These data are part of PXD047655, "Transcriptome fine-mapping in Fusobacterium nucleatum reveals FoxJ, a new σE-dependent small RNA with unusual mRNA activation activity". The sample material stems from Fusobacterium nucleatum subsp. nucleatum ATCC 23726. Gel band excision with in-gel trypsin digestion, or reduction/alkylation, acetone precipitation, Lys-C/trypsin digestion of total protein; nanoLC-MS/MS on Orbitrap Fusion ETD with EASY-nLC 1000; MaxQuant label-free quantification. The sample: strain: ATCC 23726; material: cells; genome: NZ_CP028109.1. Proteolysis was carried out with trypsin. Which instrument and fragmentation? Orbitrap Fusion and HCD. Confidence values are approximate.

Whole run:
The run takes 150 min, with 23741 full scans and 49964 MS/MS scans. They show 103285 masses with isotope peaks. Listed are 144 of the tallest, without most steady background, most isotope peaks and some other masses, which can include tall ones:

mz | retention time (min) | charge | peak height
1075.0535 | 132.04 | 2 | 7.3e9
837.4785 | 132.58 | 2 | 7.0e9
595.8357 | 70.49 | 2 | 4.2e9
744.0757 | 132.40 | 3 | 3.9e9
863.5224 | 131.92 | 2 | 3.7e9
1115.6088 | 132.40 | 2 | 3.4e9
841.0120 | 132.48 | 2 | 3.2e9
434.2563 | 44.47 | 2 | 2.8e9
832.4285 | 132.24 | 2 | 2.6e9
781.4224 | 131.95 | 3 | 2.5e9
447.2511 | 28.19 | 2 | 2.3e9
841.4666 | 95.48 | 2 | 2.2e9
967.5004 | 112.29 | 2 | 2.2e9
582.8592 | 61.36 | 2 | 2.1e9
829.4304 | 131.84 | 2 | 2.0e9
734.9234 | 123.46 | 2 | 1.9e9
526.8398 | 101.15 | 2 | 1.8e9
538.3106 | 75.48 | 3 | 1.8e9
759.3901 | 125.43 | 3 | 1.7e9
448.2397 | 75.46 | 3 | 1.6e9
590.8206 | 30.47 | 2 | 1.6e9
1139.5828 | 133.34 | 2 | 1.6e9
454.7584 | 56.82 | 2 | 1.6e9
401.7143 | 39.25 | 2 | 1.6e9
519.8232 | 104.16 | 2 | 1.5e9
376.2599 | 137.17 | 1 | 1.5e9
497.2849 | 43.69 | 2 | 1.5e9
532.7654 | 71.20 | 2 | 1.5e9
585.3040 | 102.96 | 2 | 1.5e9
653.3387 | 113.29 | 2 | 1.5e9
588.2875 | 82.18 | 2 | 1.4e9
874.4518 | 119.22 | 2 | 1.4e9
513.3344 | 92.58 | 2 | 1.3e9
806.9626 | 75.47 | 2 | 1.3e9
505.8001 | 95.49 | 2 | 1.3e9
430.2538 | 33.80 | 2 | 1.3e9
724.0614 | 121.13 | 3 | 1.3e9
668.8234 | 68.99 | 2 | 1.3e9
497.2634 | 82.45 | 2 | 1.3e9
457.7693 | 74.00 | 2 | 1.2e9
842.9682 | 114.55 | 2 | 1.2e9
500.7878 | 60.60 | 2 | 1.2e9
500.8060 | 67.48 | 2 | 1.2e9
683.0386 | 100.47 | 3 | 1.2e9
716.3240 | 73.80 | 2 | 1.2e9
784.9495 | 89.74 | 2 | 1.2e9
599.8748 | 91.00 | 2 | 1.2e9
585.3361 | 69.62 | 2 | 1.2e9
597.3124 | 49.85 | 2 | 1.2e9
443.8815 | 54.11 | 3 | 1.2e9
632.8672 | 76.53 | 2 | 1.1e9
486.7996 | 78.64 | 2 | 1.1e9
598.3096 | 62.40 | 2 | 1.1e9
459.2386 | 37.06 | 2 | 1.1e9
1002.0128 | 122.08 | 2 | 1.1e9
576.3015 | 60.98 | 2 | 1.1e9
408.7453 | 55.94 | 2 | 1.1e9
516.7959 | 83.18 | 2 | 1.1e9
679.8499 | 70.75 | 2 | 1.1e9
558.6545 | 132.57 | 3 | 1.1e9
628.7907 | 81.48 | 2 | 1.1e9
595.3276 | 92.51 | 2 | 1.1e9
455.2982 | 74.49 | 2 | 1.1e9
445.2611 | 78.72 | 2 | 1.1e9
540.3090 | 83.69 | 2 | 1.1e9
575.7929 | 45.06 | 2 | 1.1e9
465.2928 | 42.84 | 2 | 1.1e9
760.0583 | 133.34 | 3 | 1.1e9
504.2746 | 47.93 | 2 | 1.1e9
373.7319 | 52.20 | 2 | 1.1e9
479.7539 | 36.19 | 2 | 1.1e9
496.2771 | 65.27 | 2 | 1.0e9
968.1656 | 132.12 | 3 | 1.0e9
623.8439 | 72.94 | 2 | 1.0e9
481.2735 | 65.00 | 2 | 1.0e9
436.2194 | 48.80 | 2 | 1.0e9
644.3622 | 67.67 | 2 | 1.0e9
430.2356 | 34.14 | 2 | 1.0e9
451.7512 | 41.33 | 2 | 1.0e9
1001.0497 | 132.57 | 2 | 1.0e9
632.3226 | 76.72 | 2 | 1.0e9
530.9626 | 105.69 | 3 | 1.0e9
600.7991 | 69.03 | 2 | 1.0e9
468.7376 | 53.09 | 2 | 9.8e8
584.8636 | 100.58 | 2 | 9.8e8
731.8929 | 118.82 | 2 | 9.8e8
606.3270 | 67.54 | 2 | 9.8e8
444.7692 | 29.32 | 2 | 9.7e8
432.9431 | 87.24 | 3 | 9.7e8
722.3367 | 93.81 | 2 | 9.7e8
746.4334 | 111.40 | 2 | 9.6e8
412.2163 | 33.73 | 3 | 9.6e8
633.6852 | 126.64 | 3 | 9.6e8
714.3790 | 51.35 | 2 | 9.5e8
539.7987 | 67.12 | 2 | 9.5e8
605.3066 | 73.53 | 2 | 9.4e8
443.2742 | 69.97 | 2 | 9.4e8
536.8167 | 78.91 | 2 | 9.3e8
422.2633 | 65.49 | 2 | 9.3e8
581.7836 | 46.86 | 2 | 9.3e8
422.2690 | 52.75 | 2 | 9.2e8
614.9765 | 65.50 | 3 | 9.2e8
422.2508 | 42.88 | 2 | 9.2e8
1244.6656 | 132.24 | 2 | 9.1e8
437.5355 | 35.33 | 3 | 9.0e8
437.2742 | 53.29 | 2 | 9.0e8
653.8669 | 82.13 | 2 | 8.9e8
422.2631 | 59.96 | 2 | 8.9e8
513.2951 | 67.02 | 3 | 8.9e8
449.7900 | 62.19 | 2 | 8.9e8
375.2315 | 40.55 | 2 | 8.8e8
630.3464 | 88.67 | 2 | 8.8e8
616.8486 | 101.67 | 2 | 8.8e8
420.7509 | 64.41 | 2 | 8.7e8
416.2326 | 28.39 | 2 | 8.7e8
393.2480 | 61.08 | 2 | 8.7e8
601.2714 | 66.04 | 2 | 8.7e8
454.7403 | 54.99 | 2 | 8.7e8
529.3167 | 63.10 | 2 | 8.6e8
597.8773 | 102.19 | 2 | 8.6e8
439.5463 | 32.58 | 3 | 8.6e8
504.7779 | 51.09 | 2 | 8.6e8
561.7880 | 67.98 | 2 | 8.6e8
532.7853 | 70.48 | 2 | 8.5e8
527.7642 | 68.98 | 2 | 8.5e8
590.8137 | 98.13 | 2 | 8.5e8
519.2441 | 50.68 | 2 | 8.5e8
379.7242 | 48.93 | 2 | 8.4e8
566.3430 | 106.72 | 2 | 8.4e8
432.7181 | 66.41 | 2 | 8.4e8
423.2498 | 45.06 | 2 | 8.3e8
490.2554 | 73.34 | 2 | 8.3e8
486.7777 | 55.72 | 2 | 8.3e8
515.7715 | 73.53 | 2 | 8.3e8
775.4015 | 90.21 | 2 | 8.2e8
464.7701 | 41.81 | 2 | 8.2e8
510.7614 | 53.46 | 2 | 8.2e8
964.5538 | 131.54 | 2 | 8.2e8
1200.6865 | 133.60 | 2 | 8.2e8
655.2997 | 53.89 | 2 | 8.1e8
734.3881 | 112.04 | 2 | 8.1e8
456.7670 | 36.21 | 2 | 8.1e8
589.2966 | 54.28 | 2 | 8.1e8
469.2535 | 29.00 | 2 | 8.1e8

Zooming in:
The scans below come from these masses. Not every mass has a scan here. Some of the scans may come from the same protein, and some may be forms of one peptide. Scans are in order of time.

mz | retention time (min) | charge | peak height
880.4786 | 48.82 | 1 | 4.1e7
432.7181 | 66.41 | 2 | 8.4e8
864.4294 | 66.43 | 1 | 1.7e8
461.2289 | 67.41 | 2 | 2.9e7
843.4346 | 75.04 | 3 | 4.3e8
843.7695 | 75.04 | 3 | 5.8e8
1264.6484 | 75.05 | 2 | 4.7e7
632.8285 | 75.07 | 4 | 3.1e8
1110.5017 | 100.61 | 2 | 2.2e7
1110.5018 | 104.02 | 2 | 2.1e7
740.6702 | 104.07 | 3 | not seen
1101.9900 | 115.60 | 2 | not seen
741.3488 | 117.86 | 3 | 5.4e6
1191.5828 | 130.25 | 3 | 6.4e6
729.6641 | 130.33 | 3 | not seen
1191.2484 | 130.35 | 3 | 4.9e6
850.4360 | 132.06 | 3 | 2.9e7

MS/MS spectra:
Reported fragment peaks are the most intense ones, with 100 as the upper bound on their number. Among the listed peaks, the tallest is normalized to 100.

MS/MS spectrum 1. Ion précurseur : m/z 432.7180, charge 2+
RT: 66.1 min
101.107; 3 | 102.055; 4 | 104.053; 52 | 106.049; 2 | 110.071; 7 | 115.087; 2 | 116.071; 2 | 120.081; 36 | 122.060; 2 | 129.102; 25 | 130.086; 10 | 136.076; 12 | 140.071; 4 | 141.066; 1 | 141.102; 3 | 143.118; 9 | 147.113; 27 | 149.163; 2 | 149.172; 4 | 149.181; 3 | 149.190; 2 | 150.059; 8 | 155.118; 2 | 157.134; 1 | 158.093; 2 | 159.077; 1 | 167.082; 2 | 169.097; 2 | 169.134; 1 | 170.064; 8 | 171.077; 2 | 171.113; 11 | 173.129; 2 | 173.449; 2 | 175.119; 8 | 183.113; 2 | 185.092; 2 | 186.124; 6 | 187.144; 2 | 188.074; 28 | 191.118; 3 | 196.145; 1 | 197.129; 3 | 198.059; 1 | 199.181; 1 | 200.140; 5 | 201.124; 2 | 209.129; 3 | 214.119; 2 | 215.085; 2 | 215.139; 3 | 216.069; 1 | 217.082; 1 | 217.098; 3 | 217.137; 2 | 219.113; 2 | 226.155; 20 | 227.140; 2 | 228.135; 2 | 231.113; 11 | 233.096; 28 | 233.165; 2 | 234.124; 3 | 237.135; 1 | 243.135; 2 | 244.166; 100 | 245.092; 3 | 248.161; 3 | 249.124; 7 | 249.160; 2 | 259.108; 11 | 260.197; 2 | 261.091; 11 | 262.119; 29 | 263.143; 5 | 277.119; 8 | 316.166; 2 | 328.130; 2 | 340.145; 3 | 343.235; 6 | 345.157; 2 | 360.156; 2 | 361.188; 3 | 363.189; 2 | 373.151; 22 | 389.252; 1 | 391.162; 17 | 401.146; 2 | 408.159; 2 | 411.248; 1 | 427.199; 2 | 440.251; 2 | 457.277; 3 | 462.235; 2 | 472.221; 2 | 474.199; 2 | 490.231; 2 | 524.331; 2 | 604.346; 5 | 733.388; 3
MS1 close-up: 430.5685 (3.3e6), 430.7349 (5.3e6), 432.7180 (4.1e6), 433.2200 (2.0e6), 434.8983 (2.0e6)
Call: MEFNVPK - 99%
Fragment assignments: [(147.113, "y1"), (244.166, "y2"), (343.235, "y3"), (457.277, "y4"), (604.346, "y5"), (733.388, "y6"), (261.091, "b2"), (408.159, "b3"), (129.102, "y1-H2O"), (130.086, "y1-NH3"), (226.155, "y2-H2O"), (227.140, "y2-NH3"), (440.251, "y4-NH3"), (233.096, "a2"), (169.134, "internal VP-CO"), (186.124, "internal NV-CO"), (197.129, "internal VP"), (214.119, "internal NV"), (234.124, "internal FN-CO"), (249.124, "internal EF-CO"), (259.108, "internal EF-H2O"), (262.119, "internal FN"), (277.119, "internal EF"), (361.188, "internal FNV"), (373.151, "internal EFN-H2O"), (391.162, "internal EFN"), (490.231, "internal EFNV"), (101.107, "K immonium"), (102.055, "E immonium"), (104.053, "M immonium"), (120.081, "F immonium")]

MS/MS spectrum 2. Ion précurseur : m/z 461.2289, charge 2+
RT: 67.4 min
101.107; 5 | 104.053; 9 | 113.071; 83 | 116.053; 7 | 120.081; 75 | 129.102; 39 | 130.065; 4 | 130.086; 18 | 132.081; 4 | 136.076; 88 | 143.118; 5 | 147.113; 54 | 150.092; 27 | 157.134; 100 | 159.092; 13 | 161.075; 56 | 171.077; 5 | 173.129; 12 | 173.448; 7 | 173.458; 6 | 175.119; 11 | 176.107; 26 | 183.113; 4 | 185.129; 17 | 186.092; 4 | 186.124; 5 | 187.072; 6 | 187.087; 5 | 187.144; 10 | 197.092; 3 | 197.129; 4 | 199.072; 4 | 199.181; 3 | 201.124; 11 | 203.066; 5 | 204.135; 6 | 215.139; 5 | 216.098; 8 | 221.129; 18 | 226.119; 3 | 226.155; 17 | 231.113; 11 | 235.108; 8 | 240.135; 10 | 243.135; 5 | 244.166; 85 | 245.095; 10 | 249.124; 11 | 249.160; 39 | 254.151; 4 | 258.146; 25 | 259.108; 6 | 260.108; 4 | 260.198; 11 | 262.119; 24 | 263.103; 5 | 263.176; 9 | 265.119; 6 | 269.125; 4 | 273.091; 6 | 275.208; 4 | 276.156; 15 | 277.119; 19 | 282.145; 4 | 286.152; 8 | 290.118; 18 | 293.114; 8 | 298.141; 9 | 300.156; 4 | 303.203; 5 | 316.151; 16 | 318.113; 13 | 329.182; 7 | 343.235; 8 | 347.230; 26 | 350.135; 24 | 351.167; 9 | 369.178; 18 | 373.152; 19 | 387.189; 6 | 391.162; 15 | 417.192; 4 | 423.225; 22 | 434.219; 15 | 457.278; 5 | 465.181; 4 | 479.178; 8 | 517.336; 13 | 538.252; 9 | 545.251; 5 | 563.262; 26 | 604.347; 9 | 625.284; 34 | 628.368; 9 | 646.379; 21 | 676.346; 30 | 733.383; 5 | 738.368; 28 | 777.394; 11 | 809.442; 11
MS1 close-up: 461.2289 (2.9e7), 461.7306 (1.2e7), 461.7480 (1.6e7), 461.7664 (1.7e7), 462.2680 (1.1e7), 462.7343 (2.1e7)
Against scan 1, the neutral mass is about 57.02 Da heavier. Shared peaks include that scan's y1, y2, y3, y4, y5 and y6. Shifted by that mass: scan 1's b2 to 318.113, b3 to 465.181.
Call: [+57.0215]-MEFNVPK - 90%
Fragment assignments: [(147.113, "y1"), (244.166, "y2"), (343.235, "y3"), (457.278, "y4"), (604.347, "y5"), (733.383, "y6"), (318.113, "b2"), (465.181, "b3"), (129.102, "y1-H2O"), (130.086, "y1-NH3"), (226.155, "y2-H2O"), (161.075, "a1"), (290.118, "a2"), (373.152, "internal EFN-H2O"), (391.162, "internal EFN"), (101.107, "K immonium"), (104.053, "M immonium"), (120.081, "F immonium")]

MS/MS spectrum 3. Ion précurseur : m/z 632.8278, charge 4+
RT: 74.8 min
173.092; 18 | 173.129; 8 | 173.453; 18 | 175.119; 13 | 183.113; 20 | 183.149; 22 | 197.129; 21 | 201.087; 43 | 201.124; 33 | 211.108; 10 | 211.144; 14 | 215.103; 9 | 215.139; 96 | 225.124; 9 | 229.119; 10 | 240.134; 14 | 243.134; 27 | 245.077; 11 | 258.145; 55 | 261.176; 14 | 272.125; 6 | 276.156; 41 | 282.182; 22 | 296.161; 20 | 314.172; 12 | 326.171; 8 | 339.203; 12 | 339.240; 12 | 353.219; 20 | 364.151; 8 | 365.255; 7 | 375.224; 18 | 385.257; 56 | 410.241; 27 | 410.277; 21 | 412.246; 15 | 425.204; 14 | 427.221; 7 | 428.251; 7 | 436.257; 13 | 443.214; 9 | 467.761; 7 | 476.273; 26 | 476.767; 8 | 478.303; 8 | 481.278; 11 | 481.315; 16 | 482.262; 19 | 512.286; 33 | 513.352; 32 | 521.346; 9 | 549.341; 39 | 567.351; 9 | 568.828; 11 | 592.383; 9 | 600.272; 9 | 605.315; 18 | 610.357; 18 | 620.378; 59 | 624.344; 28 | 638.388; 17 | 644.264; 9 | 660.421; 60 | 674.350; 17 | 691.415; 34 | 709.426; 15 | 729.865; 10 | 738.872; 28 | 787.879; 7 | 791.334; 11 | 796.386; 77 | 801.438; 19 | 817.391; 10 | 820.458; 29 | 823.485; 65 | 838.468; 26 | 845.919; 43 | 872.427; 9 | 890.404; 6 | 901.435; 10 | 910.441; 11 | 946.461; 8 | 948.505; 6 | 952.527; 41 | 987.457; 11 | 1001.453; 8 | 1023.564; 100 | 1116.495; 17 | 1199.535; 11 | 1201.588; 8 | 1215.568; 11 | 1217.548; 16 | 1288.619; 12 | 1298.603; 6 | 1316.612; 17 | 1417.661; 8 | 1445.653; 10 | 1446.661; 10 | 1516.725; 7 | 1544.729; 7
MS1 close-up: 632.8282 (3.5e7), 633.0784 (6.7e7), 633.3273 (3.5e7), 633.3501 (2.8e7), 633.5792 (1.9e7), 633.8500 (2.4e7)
Call: EVKPIAAEVDENERFPVETVEK - 99%
Fragment assignments: [(276.156, "y2"), (375.224, "y3"), (476.273, "y4"), (605.315, "y5"), (801.438, "y7"), (948.505, "y8"), (674.350, "y11++"), (738.872, "y12++"), (796.386, "y13++"), (845.919, "y14++"), (910.441, "y15++"), (229.119, "b2"), (567.351, "b5"), (638.388, "b6"), (709.426, "b7"), (838.468, "b8"), (258.145, "y2-H2O"), (729.865, "y12-H2O++"), (787.879, "y13-NH3++"), (901.435, "y15-H2O++"), (211.108, "b2-H2O"), (339.203, "b3-H2O"), (436.257, "b4-H2O"), (549.341, "b5-H2O"), (620.378, "b6-H2O"), (691.415, "b7-H2O"), (820.458, "b8-H2O"), (201.124, "a2"), (272.125, "internal AAE"), (282.182, "internal PIA"), (326.171, "internal PVE"), (339.240, "internal KPI"), (353.219, "internal PIAA"), (410.277, "internal KPIA"), (427.221, "internal PVET"), (482.262, "internal PIAAE")]

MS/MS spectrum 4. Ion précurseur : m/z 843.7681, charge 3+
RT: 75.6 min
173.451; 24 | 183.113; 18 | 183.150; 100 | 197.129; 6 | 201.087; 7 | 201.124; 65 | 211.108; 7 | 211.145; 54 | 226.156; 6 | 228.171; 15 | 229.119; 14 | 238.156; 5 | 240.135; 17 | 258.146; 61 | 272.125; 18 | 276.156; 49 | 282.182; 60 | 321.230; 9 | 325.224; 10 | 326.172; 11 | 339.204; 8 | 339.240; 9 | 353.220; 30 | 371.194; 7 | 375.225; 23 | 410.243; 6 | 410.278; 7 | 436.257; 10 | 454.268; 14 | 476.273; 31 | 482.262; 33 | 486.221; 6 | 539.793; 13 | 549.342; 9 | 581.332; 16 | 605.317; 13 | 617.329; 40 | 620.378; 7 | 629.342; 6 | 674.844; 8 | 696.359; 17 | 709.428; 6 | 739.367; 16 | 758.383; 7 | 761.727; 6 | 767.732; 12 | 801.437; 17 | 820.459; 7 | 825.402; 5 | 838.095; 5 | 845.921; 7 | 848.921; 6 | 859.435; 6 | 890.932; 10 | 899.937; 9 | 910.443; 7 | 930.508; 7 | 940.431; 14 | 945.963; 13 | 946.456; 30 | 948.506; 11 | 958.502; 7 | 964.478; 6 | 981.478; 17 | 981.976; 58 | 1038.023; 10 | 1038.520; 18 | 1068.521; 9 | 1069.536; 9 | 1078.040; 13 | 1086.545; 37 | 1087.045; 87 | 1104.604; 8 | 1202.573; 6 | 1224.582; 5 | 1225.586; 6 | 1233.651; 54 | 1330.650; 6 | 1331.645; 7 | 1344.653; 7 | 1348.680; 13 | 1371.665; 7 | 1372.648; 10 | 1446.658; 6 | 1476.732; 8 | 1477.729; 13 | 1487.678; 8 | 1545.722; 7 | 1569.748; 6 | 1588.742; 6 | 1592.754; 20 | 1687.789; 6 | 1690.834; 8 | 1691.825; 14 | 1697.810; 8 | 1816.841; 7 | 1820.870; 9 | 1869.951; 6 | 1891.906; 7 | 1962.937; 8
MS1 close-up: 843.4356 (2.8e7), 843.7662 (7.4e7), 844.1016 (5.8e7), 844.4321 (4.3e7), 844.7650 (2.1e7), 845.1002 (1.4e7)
Compared with scan 3, the neutral mass is about 1.00 Da heavier. Recurring here: that scan's b2, b7, y2, y3, y4, y5, y7 and y8. Moved by the same mass, divided by the ion's charge: scan 3's y11++ to 674.844, y12++ to 739.367.
Call: EVKPIAAEVDEN[+0.9840]ERFPVETVEK - 99%
Fragment assignments: [(276.156, "y2"), (375.225, "y3"), (476.273, "y4"), (605.317, "y5"), (801.437, "y7"), (948.506, "y8"), (1104.604, "y9"), (1233.651, "y10"), (617.329, "y10++"), (1348.680, "y11"), (674.844, "y11++"), (1477.729, "y12"), (739.367, "y12++"), (1592.754, "y13"), (1691.825, "y14"), (1820.870, "y15"), (1891.906, "y16"), (946.456, "y16++"), (1962.937, "y17"), (981.976, "y17++"), (1038.520, "y18++"), (1087.045, "y19++"), (767.732, "y20+++"), (229.119, "b2"), (454.268, "b4"), (709.428, "b7"), (1078.040, "b19++"), (258.146, "y2-H2O"), (930.508, "y8-H2O"), (1331.645, "y11-NH3"), (211.108, "b2-H2O"), (339.204, "b3-H2O"), (436.257, "b4-H2O"), (549.342, "b5-H2O"), (620.378, "b6-H2O"), (820.459, "b8-H2O"), (1069.536, "b19-NH3++"), (201.124, "a2"), (838.095, "prec-NH3+++"), (183.150, "internal PI-CO"), (197.129, "internal PV"), (201.087, "internal AE"), (211.145, "internal PI"), (226.156, "internal KP"), (228.171, "internal VK"), (272.125, "internal AAE"), (282.182, "internal PIA"), (325.224, "internal VKP"), (326.172, "internal PVE"), (339.240, "internal KPI"), (353.220, "internal PIAA"), (371.194, "internal AAEV"), (410.278, "internal KPIA"), (482.262, "internal PIAAE"), (581.332, "internal PIAAEV")]

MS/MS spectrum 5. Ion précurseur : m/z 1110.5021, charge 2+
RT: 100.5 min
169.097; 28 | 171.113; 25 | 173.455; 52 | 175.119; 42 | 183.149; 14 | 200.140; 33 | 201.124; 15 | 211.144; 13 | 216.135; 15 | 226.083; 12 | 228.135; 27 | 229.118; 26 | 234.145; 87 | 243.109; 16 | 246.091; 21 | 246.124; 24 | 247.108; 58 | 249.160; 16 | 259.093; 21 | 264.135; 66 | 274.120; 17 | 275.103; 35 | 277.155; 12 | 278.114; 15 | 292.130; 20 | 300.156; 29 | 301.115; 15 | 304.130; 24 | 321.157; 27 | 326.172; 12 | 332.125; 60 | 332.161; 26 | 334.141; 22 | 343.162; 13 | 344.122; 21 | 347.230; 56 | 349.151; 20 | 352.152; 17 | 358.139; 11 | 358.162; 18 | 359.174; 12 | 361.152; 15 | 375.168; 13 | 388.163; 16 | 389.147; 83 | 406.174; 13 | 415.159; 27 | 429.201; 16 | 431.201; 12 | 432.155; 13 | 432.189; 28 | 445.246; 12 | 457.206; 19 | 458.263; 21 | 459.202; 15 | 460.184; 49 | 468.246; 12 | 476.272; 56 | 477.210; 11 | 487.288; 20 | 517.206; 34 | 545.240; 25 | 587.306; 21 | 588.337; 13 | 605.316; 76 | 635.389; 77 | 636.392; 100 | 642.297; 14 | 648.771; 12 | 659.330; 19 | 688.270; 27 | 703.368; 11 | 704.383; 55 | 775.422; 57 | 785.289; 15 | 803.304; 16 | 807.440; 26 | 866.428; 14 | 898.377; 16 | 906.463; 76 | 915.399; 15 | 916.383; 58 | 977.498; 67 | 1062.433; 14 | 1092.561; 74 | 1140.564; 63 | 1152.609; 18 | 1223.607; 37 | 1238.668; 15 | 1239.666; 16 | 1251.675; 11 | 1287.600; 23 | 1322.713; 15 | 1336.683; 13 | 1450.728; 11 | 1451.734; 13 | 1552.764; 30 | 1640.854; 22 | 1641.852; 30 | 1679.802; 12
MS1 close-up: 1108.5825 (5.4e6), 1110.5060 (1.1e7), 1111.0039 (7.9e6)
Call: QYGGAGGDNLM[+15.9949]YAMAVEELSK - 99%
Fragment assignments: [(234.145, "y2"), (347.230, "y3"), (476.272, "y4"), (605.316, "y5"), (704.383, "y6"), (775.422, "y7"), (906.463, "y8"), (977.498, "y9"), (1140.564, "y10"), (1287.600, "y11"), (292.130, "b2"), (349.151, "b3"), (406.174, "b4"), (477.210, "b5"), (216.135, "y2-H2O"), (458.263, "y4-H2O"), (587.306, "y5-H2O"), (1223.607, "y11-CH4SO"), (1336.683, "y12-CH4SO"), (1450.728, "y13-CH4SO"), (1679.802, "y16-CH4SO"), (274.120, "b2-H2O"), (275.103, "b2-NH3"), (332.125, "b3-NH3"), (388.163, "b4-H2O"), (389.147, "b4-NH3"), (459.202, "b5-H2O"), (460.184, "b5-NH3"), (517.206, "b6-NH3"), (688.270, "b8-H2O"), (803.304, "b9-NH3"), (915.399, "b10-H2O"), (916.383, "b10-NH3"), (1062.433, "b11-H2O"), (264.135, "a2"), (321.157, "a3"), (171.113, "internal AV"), (200.140, "internal NL-CO"), (201.124, "internal LS"), (228.135, "internal NL"), (229.118, "internal VE"), (243.109, "internal GGAG"), (259.093, "internal EE"), (278.114, "internal YGG"), (300.156, "internal AVE"), (301.115, "internal AGGD"), (343.162, "internal DNL"), (344.122, "internal GGDN"), (358.162, "internal VEE"), (375.168, "internal NLM[+15.9949]"), (429.201, "internal AVEE"), (1451.734, "y13-CH4SO isotope")]

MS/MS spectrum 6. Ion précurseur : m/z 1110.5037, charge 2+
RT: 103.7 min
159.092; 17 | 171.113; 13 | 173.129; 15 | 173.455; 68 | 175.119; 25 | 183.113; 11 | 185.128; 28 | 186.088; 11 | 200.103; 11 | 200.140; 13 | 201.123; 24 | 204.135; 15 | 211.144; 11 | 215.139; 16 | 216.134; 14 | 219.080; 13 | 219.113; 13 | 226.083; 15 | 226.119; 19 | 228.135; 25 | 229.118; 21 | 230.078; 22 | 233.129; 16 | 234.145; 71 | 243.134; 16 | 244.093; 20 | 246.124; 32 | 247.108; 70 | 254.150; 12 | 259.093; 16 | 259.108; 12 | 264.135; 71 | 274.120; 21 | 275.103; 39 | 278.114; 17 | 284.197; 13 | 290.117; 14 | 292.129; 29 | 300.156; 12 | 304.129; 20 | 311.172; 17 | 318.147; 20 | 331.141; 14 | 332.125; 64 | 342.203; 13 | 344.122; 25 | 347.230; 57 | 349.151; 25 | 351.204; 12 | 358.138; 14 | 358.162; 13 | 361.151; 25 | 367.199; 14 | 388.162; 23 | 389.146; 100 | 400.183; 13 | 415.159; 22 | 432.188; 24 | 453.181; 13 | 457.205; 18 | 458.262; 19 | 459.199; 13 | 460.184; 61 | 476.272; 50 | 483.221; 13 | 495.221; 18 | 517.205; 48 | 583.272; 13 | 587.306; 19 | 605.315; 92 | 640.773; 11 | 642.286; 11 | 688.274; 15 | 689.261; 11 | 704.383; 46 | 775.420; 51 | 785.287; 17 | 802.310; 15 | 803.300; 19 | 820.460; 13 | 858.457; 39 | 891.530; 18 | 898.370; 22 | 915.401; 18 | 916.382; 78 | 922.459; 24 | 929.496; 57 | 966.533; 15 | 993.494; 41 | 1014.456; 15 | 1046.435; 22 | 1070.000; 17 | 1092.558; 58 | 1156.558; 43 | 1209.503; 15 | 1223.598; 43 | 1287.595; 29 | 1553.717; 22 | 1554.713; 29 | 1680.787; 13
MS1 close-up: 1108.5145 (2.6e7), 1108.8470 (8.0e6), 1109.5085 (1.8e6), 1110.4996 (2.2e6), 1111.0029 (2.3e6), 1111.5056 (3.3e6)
The same precursor as scan 5, but 3 min later. A modification may sit on another residue here, which would move the fragments between the two sites. Shared peaks include that scan's b3, y2, y3, y4, y5, y6, y7 and y11.
Call: QYGGAGGDNLMYAM[+15.9949]AVEELSK - 99%
Fragment assignments: [(234.145, "y2"), (347.230, "y3"), (476.272, "y4"), (605.315, "y5"), (704.383, "y6"), (775.420, "y7"), (922.459, "y8"), (993.494, "y9"), (1156.558, "y10"), (1287.595, "y11"), (292.129, "b2"), (349.151, "b3"), (216.134, "y2-H2O"), (458.262, "y4-H2O"), (587.306, "y5-H2O"), (858.457, "y8-CH4SO"), (929.496, "y9-CH4SO"), (1092.558, "y10-CH4SO"), (1223.598, "y11-CH4SO"), (274.120, "b2-H2O"), (275.103, "b2-NH3"), (331.141, "b3-H2O"), (332.125, "b3-NH3"), (388.162, "b4-H2O"), (389.146, "b4-NH3"), (459.199, "b5-H2O"), (460.184, "b5-NH3"), (517.205, "b6-NH3"), (688.274, "b8-H2O"), (802.310, "b9-H2O"), (803.300, "b9-NH3"), (915.401, "b10-H2O"), (916.382, "b10-NH3"), (1046.435, "b11-H2O"), (1209.503, "b12-H2O"), (264.135, "a2"), (171.113, "internal AV"), (173.129, "internal LS-CO"), (183.113, "internal LS-H2O"), (186.088, "internal GGA"), (200.140, "internal NL-CO"), (201.123, "internal LS"), (215.139, "internal EL-CO"), (219.080, "internal AM[+15.9949]"), (228.135, "internal NL"), (229.118, "internal VE"), (230.078, "internal DN"), (243.134, "internal EL"), (259.093, "internal EE"), (278.114, "internal YGG"), (290.117, "internal AM[+15.9949]A"), (300.156, "internal AVE"), (318.147, "internal M[+15.9949]AV"), (344.122, "internal GGDN"), (358.162, "internal VEE"), (400.183, "internal GDNL"), (453.181, "internal YAM[+15.9949]A")]

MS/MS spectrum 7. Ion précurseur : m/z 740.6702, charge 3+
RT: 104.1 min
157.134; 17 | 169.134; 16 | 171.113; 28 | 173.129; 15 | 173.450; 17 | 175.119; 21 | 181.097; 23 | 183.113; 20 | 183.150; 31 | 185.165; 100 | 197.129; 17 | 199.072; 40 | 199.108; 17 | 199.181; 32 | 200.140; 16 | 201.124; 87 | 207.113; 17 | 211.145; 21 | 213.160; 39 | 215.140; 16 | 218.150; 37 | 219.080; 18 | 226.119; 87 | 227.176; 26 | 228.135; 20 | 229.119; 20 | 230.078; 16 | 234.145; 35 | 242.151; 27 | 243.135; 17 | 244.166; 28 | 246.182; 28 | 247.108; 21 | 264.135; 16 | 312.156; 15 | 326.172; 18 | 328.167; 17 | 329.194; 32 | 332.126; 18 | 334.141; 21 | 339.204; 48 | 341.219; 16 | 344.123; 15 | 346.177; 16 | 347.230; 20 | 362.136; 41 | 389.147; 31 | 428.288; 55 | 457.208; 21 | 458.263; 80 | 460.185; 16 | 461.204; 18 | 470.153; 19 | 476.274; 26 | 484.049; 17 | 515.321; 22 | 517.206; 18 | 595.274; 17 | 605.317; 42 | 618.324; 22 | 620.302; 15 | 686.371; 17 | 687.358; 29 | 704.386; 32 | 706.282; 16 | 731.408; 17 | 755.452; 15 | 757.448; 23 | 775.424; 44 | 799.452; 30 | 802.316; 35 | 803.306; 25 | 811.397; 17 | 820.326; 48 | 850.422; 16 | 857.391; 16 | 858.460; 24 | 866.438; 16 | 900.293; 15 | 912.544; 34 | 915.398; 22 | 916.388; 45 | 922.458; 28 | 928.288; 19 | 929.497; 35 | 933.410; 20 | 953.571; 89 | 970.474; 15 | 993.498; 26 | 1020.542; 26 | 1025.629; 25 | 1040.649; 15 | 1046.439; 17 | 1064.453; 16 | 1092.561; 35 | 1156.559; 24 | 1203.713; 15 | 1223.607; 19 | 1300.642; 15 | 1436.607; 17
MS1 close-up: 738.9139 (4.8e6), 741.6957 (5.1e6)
The same neutral mass as scan 5, at another charge, but 4 min later. A modification may sit on another residue here, which would move the fragments between the two sites. The peaks in common include that scan's y2, y3, y4, y5, y6 and y7.
Call: QYGGAGGDNLMYAM[+15.9949]AVEELSK - 99%
Fragment assignments: [(234.145, "y2"), (347.230, "y3"), (476.274, "y4"), (605.317, "y5"), (704.386, "y6"), (775.424, "y7"), (922.458, "y8"), (993.498, "y9"), (1156.559, "y10"), (706.282, "b8"), (820.326, "b9"), (933.410, "b10"), (1064.453, "b11"), (458.263, "y4-H2O"), (686.371, "y6-H2O"), (687.358, "y6-NH3"), (858.460, "y8-CH4SO"), (929.497, "y9-CH4SO"), (1092.561, "y10-CH4SO"), (1223.607, "y11-CH4SO"), (332.126, "b3-NH3"), (389.147, "b4-NH3"), (460.185, "b5-NH3"), (517.206, "b6-NH3"), (802.316, "b9-H2O"), (803.306, "b9-NH3"), (915.398, "b10-H2O"), (916.388, "b10-NH3"), (1046.439, "b11-H2O"), (264.135, "a2"), (230.078, "internal GGD"), (344.123, "internal GGDN")]

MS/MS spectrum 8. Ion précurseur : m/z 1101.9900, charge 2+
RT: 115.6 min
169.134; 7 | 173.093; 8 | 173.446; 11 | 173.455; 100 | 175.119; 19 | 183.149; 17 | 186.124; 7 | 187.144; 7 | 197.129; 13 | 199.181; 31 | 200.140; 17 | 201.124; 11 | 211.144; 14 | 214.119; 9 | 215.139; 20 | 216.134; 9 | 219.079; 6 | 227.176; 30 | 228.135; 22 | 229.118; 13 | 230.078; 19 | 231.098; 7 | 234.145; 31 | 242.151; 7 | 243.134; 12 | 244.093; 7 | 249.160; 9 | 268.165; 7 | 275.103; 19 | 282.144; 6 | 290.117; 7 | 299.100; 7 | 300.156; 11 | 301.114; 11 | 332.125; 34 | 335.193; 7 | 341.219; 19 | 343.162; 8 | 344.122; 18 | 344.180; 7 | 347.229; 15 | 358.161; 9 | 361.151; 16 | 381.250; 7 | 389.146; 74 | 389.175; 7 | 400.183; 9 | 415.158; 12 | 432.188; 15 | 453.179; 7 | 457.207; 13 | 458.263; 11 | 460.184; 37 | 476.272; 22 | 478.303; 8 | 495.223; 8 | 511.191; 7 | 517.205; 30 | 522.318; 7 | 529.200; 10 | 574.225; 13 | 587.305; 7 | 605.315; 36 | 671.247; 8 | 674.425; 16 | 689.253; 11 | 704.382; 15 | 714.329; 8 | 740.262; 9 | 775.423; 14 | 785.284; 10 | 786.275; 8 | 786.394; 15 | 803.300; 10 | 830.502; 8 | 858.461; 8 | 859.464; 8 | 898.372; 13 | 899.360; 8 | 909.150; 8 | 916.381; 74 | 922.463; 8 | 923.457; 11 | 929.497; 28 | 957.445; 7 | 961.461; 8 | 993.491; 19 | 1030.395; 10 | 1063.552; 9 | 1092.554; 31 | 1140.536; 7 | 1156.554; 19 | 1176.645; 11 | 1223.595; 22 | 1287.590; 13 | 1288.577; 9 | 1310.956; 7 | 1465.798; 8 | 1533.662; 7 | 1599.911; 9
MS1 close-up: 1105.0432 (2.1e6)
Against scan 7, this peptide measures about 17.02 Da lighter. The peaks in common include that scan's y3, y4, y5, y6, y7, y8, y9 and y10. Shifted by that mass: scan 7's b8 to 689.253, b9 to 803.300, b10 to 916.381.
Call: [-17.0265]-QYGGAGGDNLMYAM[+15.9949]AVEELSK - 99%
Fragment assignments: [(234.145, "y2"), (347.229, "y3"), (476.272, "y4"), (605.315, "y5"), (704.382, "y6"), (775.423, "y7"), (922.463, "y8"), (993.491, "y9"), (1156.554, "y10"), (1287.590, "y11"), (275.103, "b2"), (332.125, "b3"), (389.146, "b4"), (460.184, "b5"), (517.205, "b6"), (574.225, "b7"), (689.253, "b8"), (803.300, "b9"), (916.381, "b10"), (216.134, "y2-H2O"), (458.263, "y4-H2O"), (587.305, "y5-H2O"), (858.461, "y8-CH4SO"), (929.497, "y9-CH4SO"), (1092.554, "y10-CH4SO"), (1223.595, "y11-CH4SO"), (671.247, "b8-H2O"), (785.284, "b9-H2O"), (786.275, "b9-NH3"), (898.372, "b10-H2O"), (899.360, "b10-NH3"), (1030.395, "b11-NH3"), (361.151, "a4"), (432.188, "a5"), (230.078, "internal GGD"), (282.144, "internal AVE-H2O"), (290.117, "internal AM[+15.9949]A"), (300.156, "internal AVE"), (301.114, "internal AGGD"), (343.162, "internal DNL"), (344.122, "internal GGDN"), (358.161, "internal VEE"), (400.183, "internal GDNL"), (453.179, "internal YAM[+15.9949]A"), (859.464, "y8-CH4SO isotope")]

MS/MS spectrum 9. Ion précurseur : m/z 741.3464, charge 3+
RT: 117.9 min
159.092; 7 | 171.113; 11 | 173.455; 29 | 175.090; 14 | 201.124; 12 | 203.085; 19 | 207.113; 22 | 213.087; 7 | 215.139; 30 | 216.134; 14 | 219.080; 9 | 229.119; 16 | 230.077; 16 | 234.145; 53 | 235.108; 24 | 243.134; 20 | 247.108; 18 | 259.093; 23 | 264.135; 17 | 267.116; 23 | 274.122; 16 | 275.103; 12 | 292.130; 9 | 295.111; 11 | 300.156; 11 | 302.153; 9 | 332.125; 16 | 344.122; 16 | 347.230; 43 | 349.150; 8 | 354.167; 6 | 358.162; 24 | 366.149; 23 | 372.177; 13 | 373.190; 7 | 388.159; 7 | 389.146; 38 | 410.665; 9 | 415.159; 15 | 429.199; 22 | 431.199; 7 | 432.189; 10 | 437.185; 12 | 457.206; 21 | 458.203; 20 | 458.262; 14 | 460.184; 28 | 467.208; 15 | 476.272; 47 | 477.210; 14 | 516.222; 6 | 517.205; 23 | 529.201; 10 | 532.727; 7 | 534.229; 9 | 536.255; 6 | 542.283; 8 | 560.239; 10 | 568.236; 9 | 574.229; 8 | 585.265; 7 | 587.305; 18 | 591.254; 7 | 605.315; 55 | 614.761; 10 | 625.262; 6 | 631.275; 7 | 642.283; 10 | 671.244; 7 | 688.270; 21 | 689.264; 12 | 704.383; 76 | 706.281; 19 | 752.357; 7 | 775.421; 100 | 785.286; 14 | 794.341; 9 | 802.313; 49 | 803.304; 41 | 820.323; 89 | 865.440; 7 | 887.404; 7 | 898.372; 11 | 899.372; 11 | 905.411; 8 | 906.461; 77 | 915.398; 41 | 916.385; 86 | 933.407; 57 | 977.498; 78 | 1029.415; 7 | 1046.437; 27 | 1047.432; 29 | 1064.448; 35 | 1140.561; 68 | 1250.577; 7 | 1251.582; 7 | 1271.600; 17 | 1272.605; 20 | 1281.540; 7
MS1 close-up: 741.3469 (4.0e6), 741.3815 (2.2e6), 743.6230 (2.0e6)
Call: QYGGAGGDNLM[+15.9949]YAMAVEELSK at M+2 - 90%
Fragment assignments: [(234.145, "y2"), (347.230, "y3"), (476.272, "y4"), (605.315, "y5"), (704.383, "y6"), (775.421, "y7"), (906.461, "y8"), (977.498, "y9"), (1140.561, "y10"), (292.130, "b2"), (349.150, "b3"), (477.210, "b5"), (534.229, "b6"), (591.254, "b7"), (706.281, "b8"), (820.323, "b9"), (933.407, "b10"), (216.134, "y2-H2O"), (458.262, "y4-H2O"), (587.305, "y5-H2O"), (274.122, "b2-H2O"), (275.103, "b2-NH3"), (332.125, "b3-NH3"), (388.159, "b4-H2O"), (389.146, "b4-NH3"), (460.184, "b5-NH3"), (516.222, "b6-H2O"), (517.205, "b6-NH3"), (574.229, "b7-NH3"), (688.270, "b8-H2O"), (802.313, "b9-H2O"), (803.304, "b9-NH3"), (915.398, "b10-H2O"), (916.385, "b10-NH3"), (264.135, "a2"), (905.411, "a10"), (171.113, "internal AV"), (175.090, "internal AM-CO"), (201.124, "internal LS"), (203.085, "internal AM"), (207.113, "internal YA-CO"), (215.139, "internal EL-CO"), (229.119, "internal VE"), (230.077, "internal DN"), (235.108, "internal YA"), (243.134, "internal EL"), (259.093, "internal EE"), (300.156, "internal AVE"), (302.153, "internal MAV"), (344.122, "internal GGDN"), (354.167, "internal EEL-H2O"), (358.162, "internal VEE"), (366.149, "internal YAM"), (372.177, "internal EEL"), (373.190, "internal AMAV"), (429.199, "internal AVEE"), (431.199, "internal MAVE"), (437.185, "internal YAMA")]

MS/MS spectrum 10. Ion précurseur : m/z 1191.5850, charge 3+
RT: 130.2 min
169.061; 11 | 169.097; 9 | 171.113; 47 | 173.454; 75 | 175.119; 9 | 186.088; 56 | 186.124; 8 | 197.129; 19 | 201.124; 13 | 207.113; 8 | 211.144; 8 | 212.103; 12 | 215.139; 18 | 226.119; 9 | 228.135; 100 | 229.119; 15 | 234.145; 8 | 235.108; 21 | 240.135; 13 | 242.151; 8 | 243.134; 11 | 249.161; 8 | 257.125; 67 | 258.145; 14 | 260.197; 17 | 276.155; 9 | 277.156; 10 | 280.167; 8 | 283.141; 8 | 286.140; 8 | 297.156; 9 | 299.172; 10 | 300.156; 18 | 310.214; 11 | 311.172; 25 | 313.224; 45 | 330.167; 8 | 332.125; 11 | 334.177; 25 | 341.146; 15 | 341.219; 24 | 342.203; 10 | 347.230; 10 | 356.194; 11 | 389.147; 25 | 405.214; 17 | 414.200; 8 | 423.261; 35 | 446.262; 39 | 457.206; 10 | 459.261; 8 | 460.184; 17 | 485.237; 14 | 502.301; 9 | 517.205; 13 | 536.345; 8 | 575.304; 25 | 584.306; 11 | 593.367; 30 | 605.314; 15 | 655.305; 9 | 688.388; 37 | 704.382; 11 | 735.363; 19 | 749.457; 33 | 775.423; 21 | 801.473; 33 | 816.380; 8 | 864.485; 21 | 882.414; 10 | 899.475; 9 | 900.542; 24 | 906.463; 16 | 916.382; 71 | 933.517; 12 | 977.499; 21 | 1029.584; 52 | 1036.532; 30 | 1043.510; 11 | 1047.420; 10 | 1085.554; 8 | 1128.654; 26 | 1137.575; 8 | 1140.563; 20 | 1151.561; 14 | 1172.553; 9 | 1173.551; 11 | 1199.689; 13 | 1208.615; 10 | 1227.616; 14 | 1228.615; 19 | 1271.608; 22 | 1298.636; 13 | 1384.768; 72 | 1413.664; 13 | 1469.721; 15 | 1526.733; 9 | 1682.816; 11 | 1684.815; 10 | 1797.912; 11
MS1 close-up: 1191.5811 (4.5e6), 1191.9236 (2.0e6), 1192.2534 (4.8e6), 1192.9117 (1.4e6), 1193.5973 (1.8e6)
Call: MAKIGIM[+15.9949]GIPIPKEYGGAGGDN[+0.9840]LMYAMAVEELSK at M+1 - 65%; alternatively MAKIGIM[+15.9949]GIPIPKEYGGAGGDNLMYAMAVEELSK at M+2 - 20%
The extra dalton could be deamidation or an isotope peak.
Fragment assignments for the first candidate: [(234.145, "y2"), (347.230, "y3"), (605.314, "y5"), (704.382, "y6"), (775.423, "y7"), (906.463, "y8"), (977.499, "y9"), (1140.563, "y10"), (1271.608, "y11"), (299.172, "b6-NH3++")]

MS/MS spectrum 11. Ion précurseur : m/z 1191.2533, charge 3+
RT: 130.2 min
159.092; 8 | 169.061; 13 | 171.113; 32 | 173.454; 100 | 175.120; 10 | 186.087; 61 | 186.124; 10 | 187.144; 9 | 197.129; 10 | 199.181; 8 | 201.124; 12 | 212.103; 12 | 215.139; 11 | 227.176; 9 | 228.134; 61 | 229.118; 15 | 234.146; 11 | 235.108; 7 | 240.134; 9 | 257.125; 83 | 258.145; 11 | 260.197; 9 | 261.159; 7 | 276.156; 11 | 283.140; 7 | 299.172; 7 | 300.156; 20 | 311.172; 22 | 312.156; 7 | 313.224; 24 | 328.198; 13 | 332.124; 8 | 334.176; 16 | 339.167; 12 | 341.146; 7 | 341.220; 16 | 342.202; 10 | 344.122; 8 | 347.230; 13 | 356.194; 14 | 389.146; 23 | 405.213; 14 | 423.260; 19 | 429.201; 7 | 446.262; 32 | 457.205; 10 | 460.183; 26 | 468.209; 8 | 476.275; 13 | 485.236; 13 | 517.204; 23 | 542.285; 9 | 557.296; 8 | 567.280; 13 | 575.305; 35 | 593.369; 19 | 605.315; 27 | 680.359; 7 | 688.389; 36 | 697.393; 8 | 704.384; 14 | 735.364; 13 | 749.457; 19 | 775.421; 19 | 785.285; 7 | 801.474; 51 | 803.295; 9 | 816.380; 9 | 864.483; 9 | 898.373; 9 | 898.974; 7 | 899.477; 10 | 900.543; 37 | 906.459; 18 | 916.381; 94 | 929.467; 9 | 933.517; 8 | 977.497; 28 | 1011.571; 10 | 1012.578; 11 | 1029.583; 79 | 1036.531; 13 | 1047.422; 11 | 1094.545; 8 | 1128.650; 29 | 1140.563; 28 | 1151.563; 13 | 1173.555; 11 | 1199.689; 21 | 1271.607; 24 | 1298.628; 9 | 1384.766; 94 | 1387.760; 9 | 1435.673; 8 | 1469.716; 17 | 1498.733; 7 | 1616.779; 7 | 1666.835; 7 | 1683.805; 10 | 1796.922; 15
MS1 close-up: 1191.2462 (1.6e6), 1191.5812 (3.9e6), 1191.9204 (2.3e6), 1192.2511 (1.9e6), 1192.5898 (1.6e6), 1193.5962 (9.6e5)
Call: M[+15.9949]AKIGIMGIPIPKEYGGAGGDN[+0.9840]LMYAMAVEELSK - 45%; alternatively MAKIGIM[+15.9949]GIPIPKEYGGAGGDNLMYAMAVEELSK at M+1 - 35%; alternatively M[+15.9949]AKIGIMGIPIPKEYGGAGGDNLMYAMAVEELSK at M+1 - 10%
Fragment assignments for the first candidate: [(234.146, "y2"), (347.230, "y3"), (476.275, "y4"), (605.315, "y5"), (704.384, "y6"), (775.421, "y7"), (906.459, "y8"), (977.497, "y9"), (1140.563, "y10"), (1271.607, "y11"), (1094.545, "b22++")]

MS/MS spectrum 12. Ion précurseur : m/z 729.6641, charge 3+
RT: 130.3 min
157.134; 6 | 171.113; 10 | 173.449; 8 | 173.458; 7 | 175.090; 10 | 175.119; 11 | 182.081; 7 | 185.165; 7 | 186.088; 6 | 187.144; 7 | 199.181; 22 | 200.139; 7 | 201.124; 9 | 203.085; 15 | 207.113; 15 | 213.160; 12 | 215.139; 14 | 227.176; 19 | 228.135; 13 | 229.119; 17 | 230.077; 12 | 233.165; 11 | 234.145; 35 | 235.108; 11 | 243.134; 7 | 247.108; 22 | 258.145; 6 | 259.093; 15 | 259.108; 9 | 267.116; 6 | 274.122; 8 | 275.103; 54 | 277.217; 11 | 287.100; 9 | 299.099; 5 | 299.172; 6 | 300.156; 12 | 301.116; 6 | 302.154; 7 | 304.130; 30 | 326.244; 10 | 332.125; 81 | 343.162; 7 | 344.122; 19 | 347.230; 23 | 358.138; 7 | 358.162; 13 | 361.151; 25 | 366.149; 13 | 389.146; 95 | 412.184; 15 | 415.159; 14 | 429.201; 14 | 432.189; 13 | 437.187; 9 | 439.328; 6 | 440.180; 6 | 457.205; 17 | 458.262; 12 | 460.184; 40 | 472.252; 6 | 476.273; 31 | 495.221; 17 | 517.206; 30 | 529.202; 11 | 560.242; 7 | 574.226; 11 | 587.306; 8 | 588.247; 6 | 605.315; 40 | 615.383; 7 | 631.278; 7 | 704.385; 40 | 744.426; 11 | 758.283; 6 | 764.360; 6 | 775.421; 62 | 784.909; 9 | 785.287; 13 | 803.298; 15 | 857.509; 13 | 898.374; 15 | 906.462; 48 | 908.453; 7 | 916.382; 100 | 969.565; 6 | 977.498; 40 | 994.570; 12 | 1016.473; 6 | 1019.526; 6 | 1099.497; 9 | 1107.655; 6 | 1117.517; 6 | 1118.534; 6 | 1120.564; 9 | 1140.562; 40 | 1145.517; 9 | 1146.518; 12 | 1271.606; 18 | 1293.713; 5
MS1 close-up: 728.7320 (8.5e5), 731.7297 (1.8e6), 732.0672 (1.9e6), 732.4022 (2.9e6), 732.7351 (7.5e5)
Compared with scan 8, the neutral mass is about 15.99 Da lighter. Recurring here: that scan's b9, b10, y2, y3, y4, y5, y6 and y7. Shifted by that mass: that scan's y8 to 906.462, y9 to 977.498, y10 to 1140.562, y11 to 1271.606.
Call: [-17.0265]-QYGGAGGDNLMYAMAVEELSK - 99%
Fragment assignments: [(234.145, "y2"), (347.230, "y3"), (476.273, "y4"), (605.315, "y5"), (704.385, "y6"), (775.421, "y7"), (906.462, "y8"), (977.498, "y9"), (1140.562, "y10"), (1271.606, "y11"), (275.103, "b2"), (332.125, "b3"), (389.146, "b4"), (460.184, "b5"), (517.206, "b6"), (574.226, "b7"), (803.298, "b9"), (916.382, "b10"), (458.262, "y4-H2O"), (587.306, "y5-H2O"), (785.287, "b9-H2O"), (898.374, "b10-H2O"), (247.108, "a2"), (304.130, "a3"), (361.151, "a4"), (432.189, "a5"), (171.113, "internal AV"), (175.090, "internal AM-CO"), (186.088, "internal GGA"), (200.139, "internal NL-CO"), (201.124, "internal LS"), (203.085, "internal AM"), (207.113, "internal YA-CO"), (215.139, "internal EL-CO"), (228.135, "internal NL"), (229.119, "internal VE"), (230.077, "internal DN"), (235.108, "internal YA"), (243.134, "internal EL"), (259.093, "internal EE"), (274.122, "internal AMA"), (287.100, "internal GDN"), (300.156, "internal AVE"), (301.116, "internal AGGD"), (302.154, "internal MAV"), (343.162, "internal DNL"), (344.122, "internal GGDN"), (358.162, "internal VEE"), (366.149, "internal MYA"), (429.201, "internal AVEE"), (437.187, "internal YAMA")]

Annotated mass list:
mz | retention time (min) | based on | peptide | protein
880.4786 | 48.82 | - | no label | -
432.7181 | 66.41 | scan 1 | MEFNVPK | bcd2
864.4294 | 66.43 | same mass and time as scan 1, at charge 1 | MEFNVPK | bcd2
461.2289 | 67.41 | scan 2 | [+57.0215]-MEFNVPK | bcd2
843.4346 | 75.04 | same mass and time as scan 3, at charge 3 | EVKPIAAEVDENERFPVETVEK | bcd2
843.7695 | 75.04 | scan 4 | EVKPIAAEVDEN[+0.9840]ERFPVETVEK | bcd2
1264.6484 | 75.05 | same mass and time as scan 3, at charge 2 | EVKPIAAEVDENERFPVETVEK | bcd2
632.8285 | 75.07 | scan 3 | EVKPIAAEVDENERFPVETVEK | bcd2
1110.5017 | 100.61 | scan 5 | QYGGAGGDNLM[+15.9949]YAMAVEELSK | bcd2
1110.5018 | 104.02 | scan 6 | QYGGAGGDNLMYAM[+15.9949]AVEELSK | bcd2
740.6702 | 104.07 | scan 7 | QYGGAGGDNLMYAM[+15.9949]AVEELSK | bcd2
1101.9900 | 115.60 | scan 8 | [-17.0265]-QYGGAGGDNLMYAM[+15.9949]AVEELSK | bcd2
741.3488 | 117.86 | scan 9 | QYGGAGGDNLM[+15.9949]YAMAVEELSK at M+2 | bcd2
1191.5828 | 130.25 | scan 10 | MAKIGIM[+15.9949]GIPIPKEYGGAGGDN[+0.9840]LMYAMAVEELSK at M+1 (uncertain) | bcd2 (or a close relative)
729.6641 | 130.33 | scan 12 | [-17.0265]-QYGGAGGDNLMYAMAVEELSK | bcd2
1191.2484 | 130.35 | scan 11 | M[+15.9949]AKIGIMGIPIPKEYGGAGGDN[+0.9840]LMYAMAVEELSK (modification uncertain) | bcd2 (or a close relative)
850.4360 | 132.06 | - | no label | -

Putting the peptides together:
- Scans 1, 2, 3, 4, 5, 6, 7, 8, 9, 10, 11 and 12: 4 peptides of Acyl-CoA dehydrogenase, C-terminal domain protein (bcd2, D5RDU9). These scans cover residues 1-7 and 23-78 of its 381 residues. 1 of the peptides could also come from a close relative.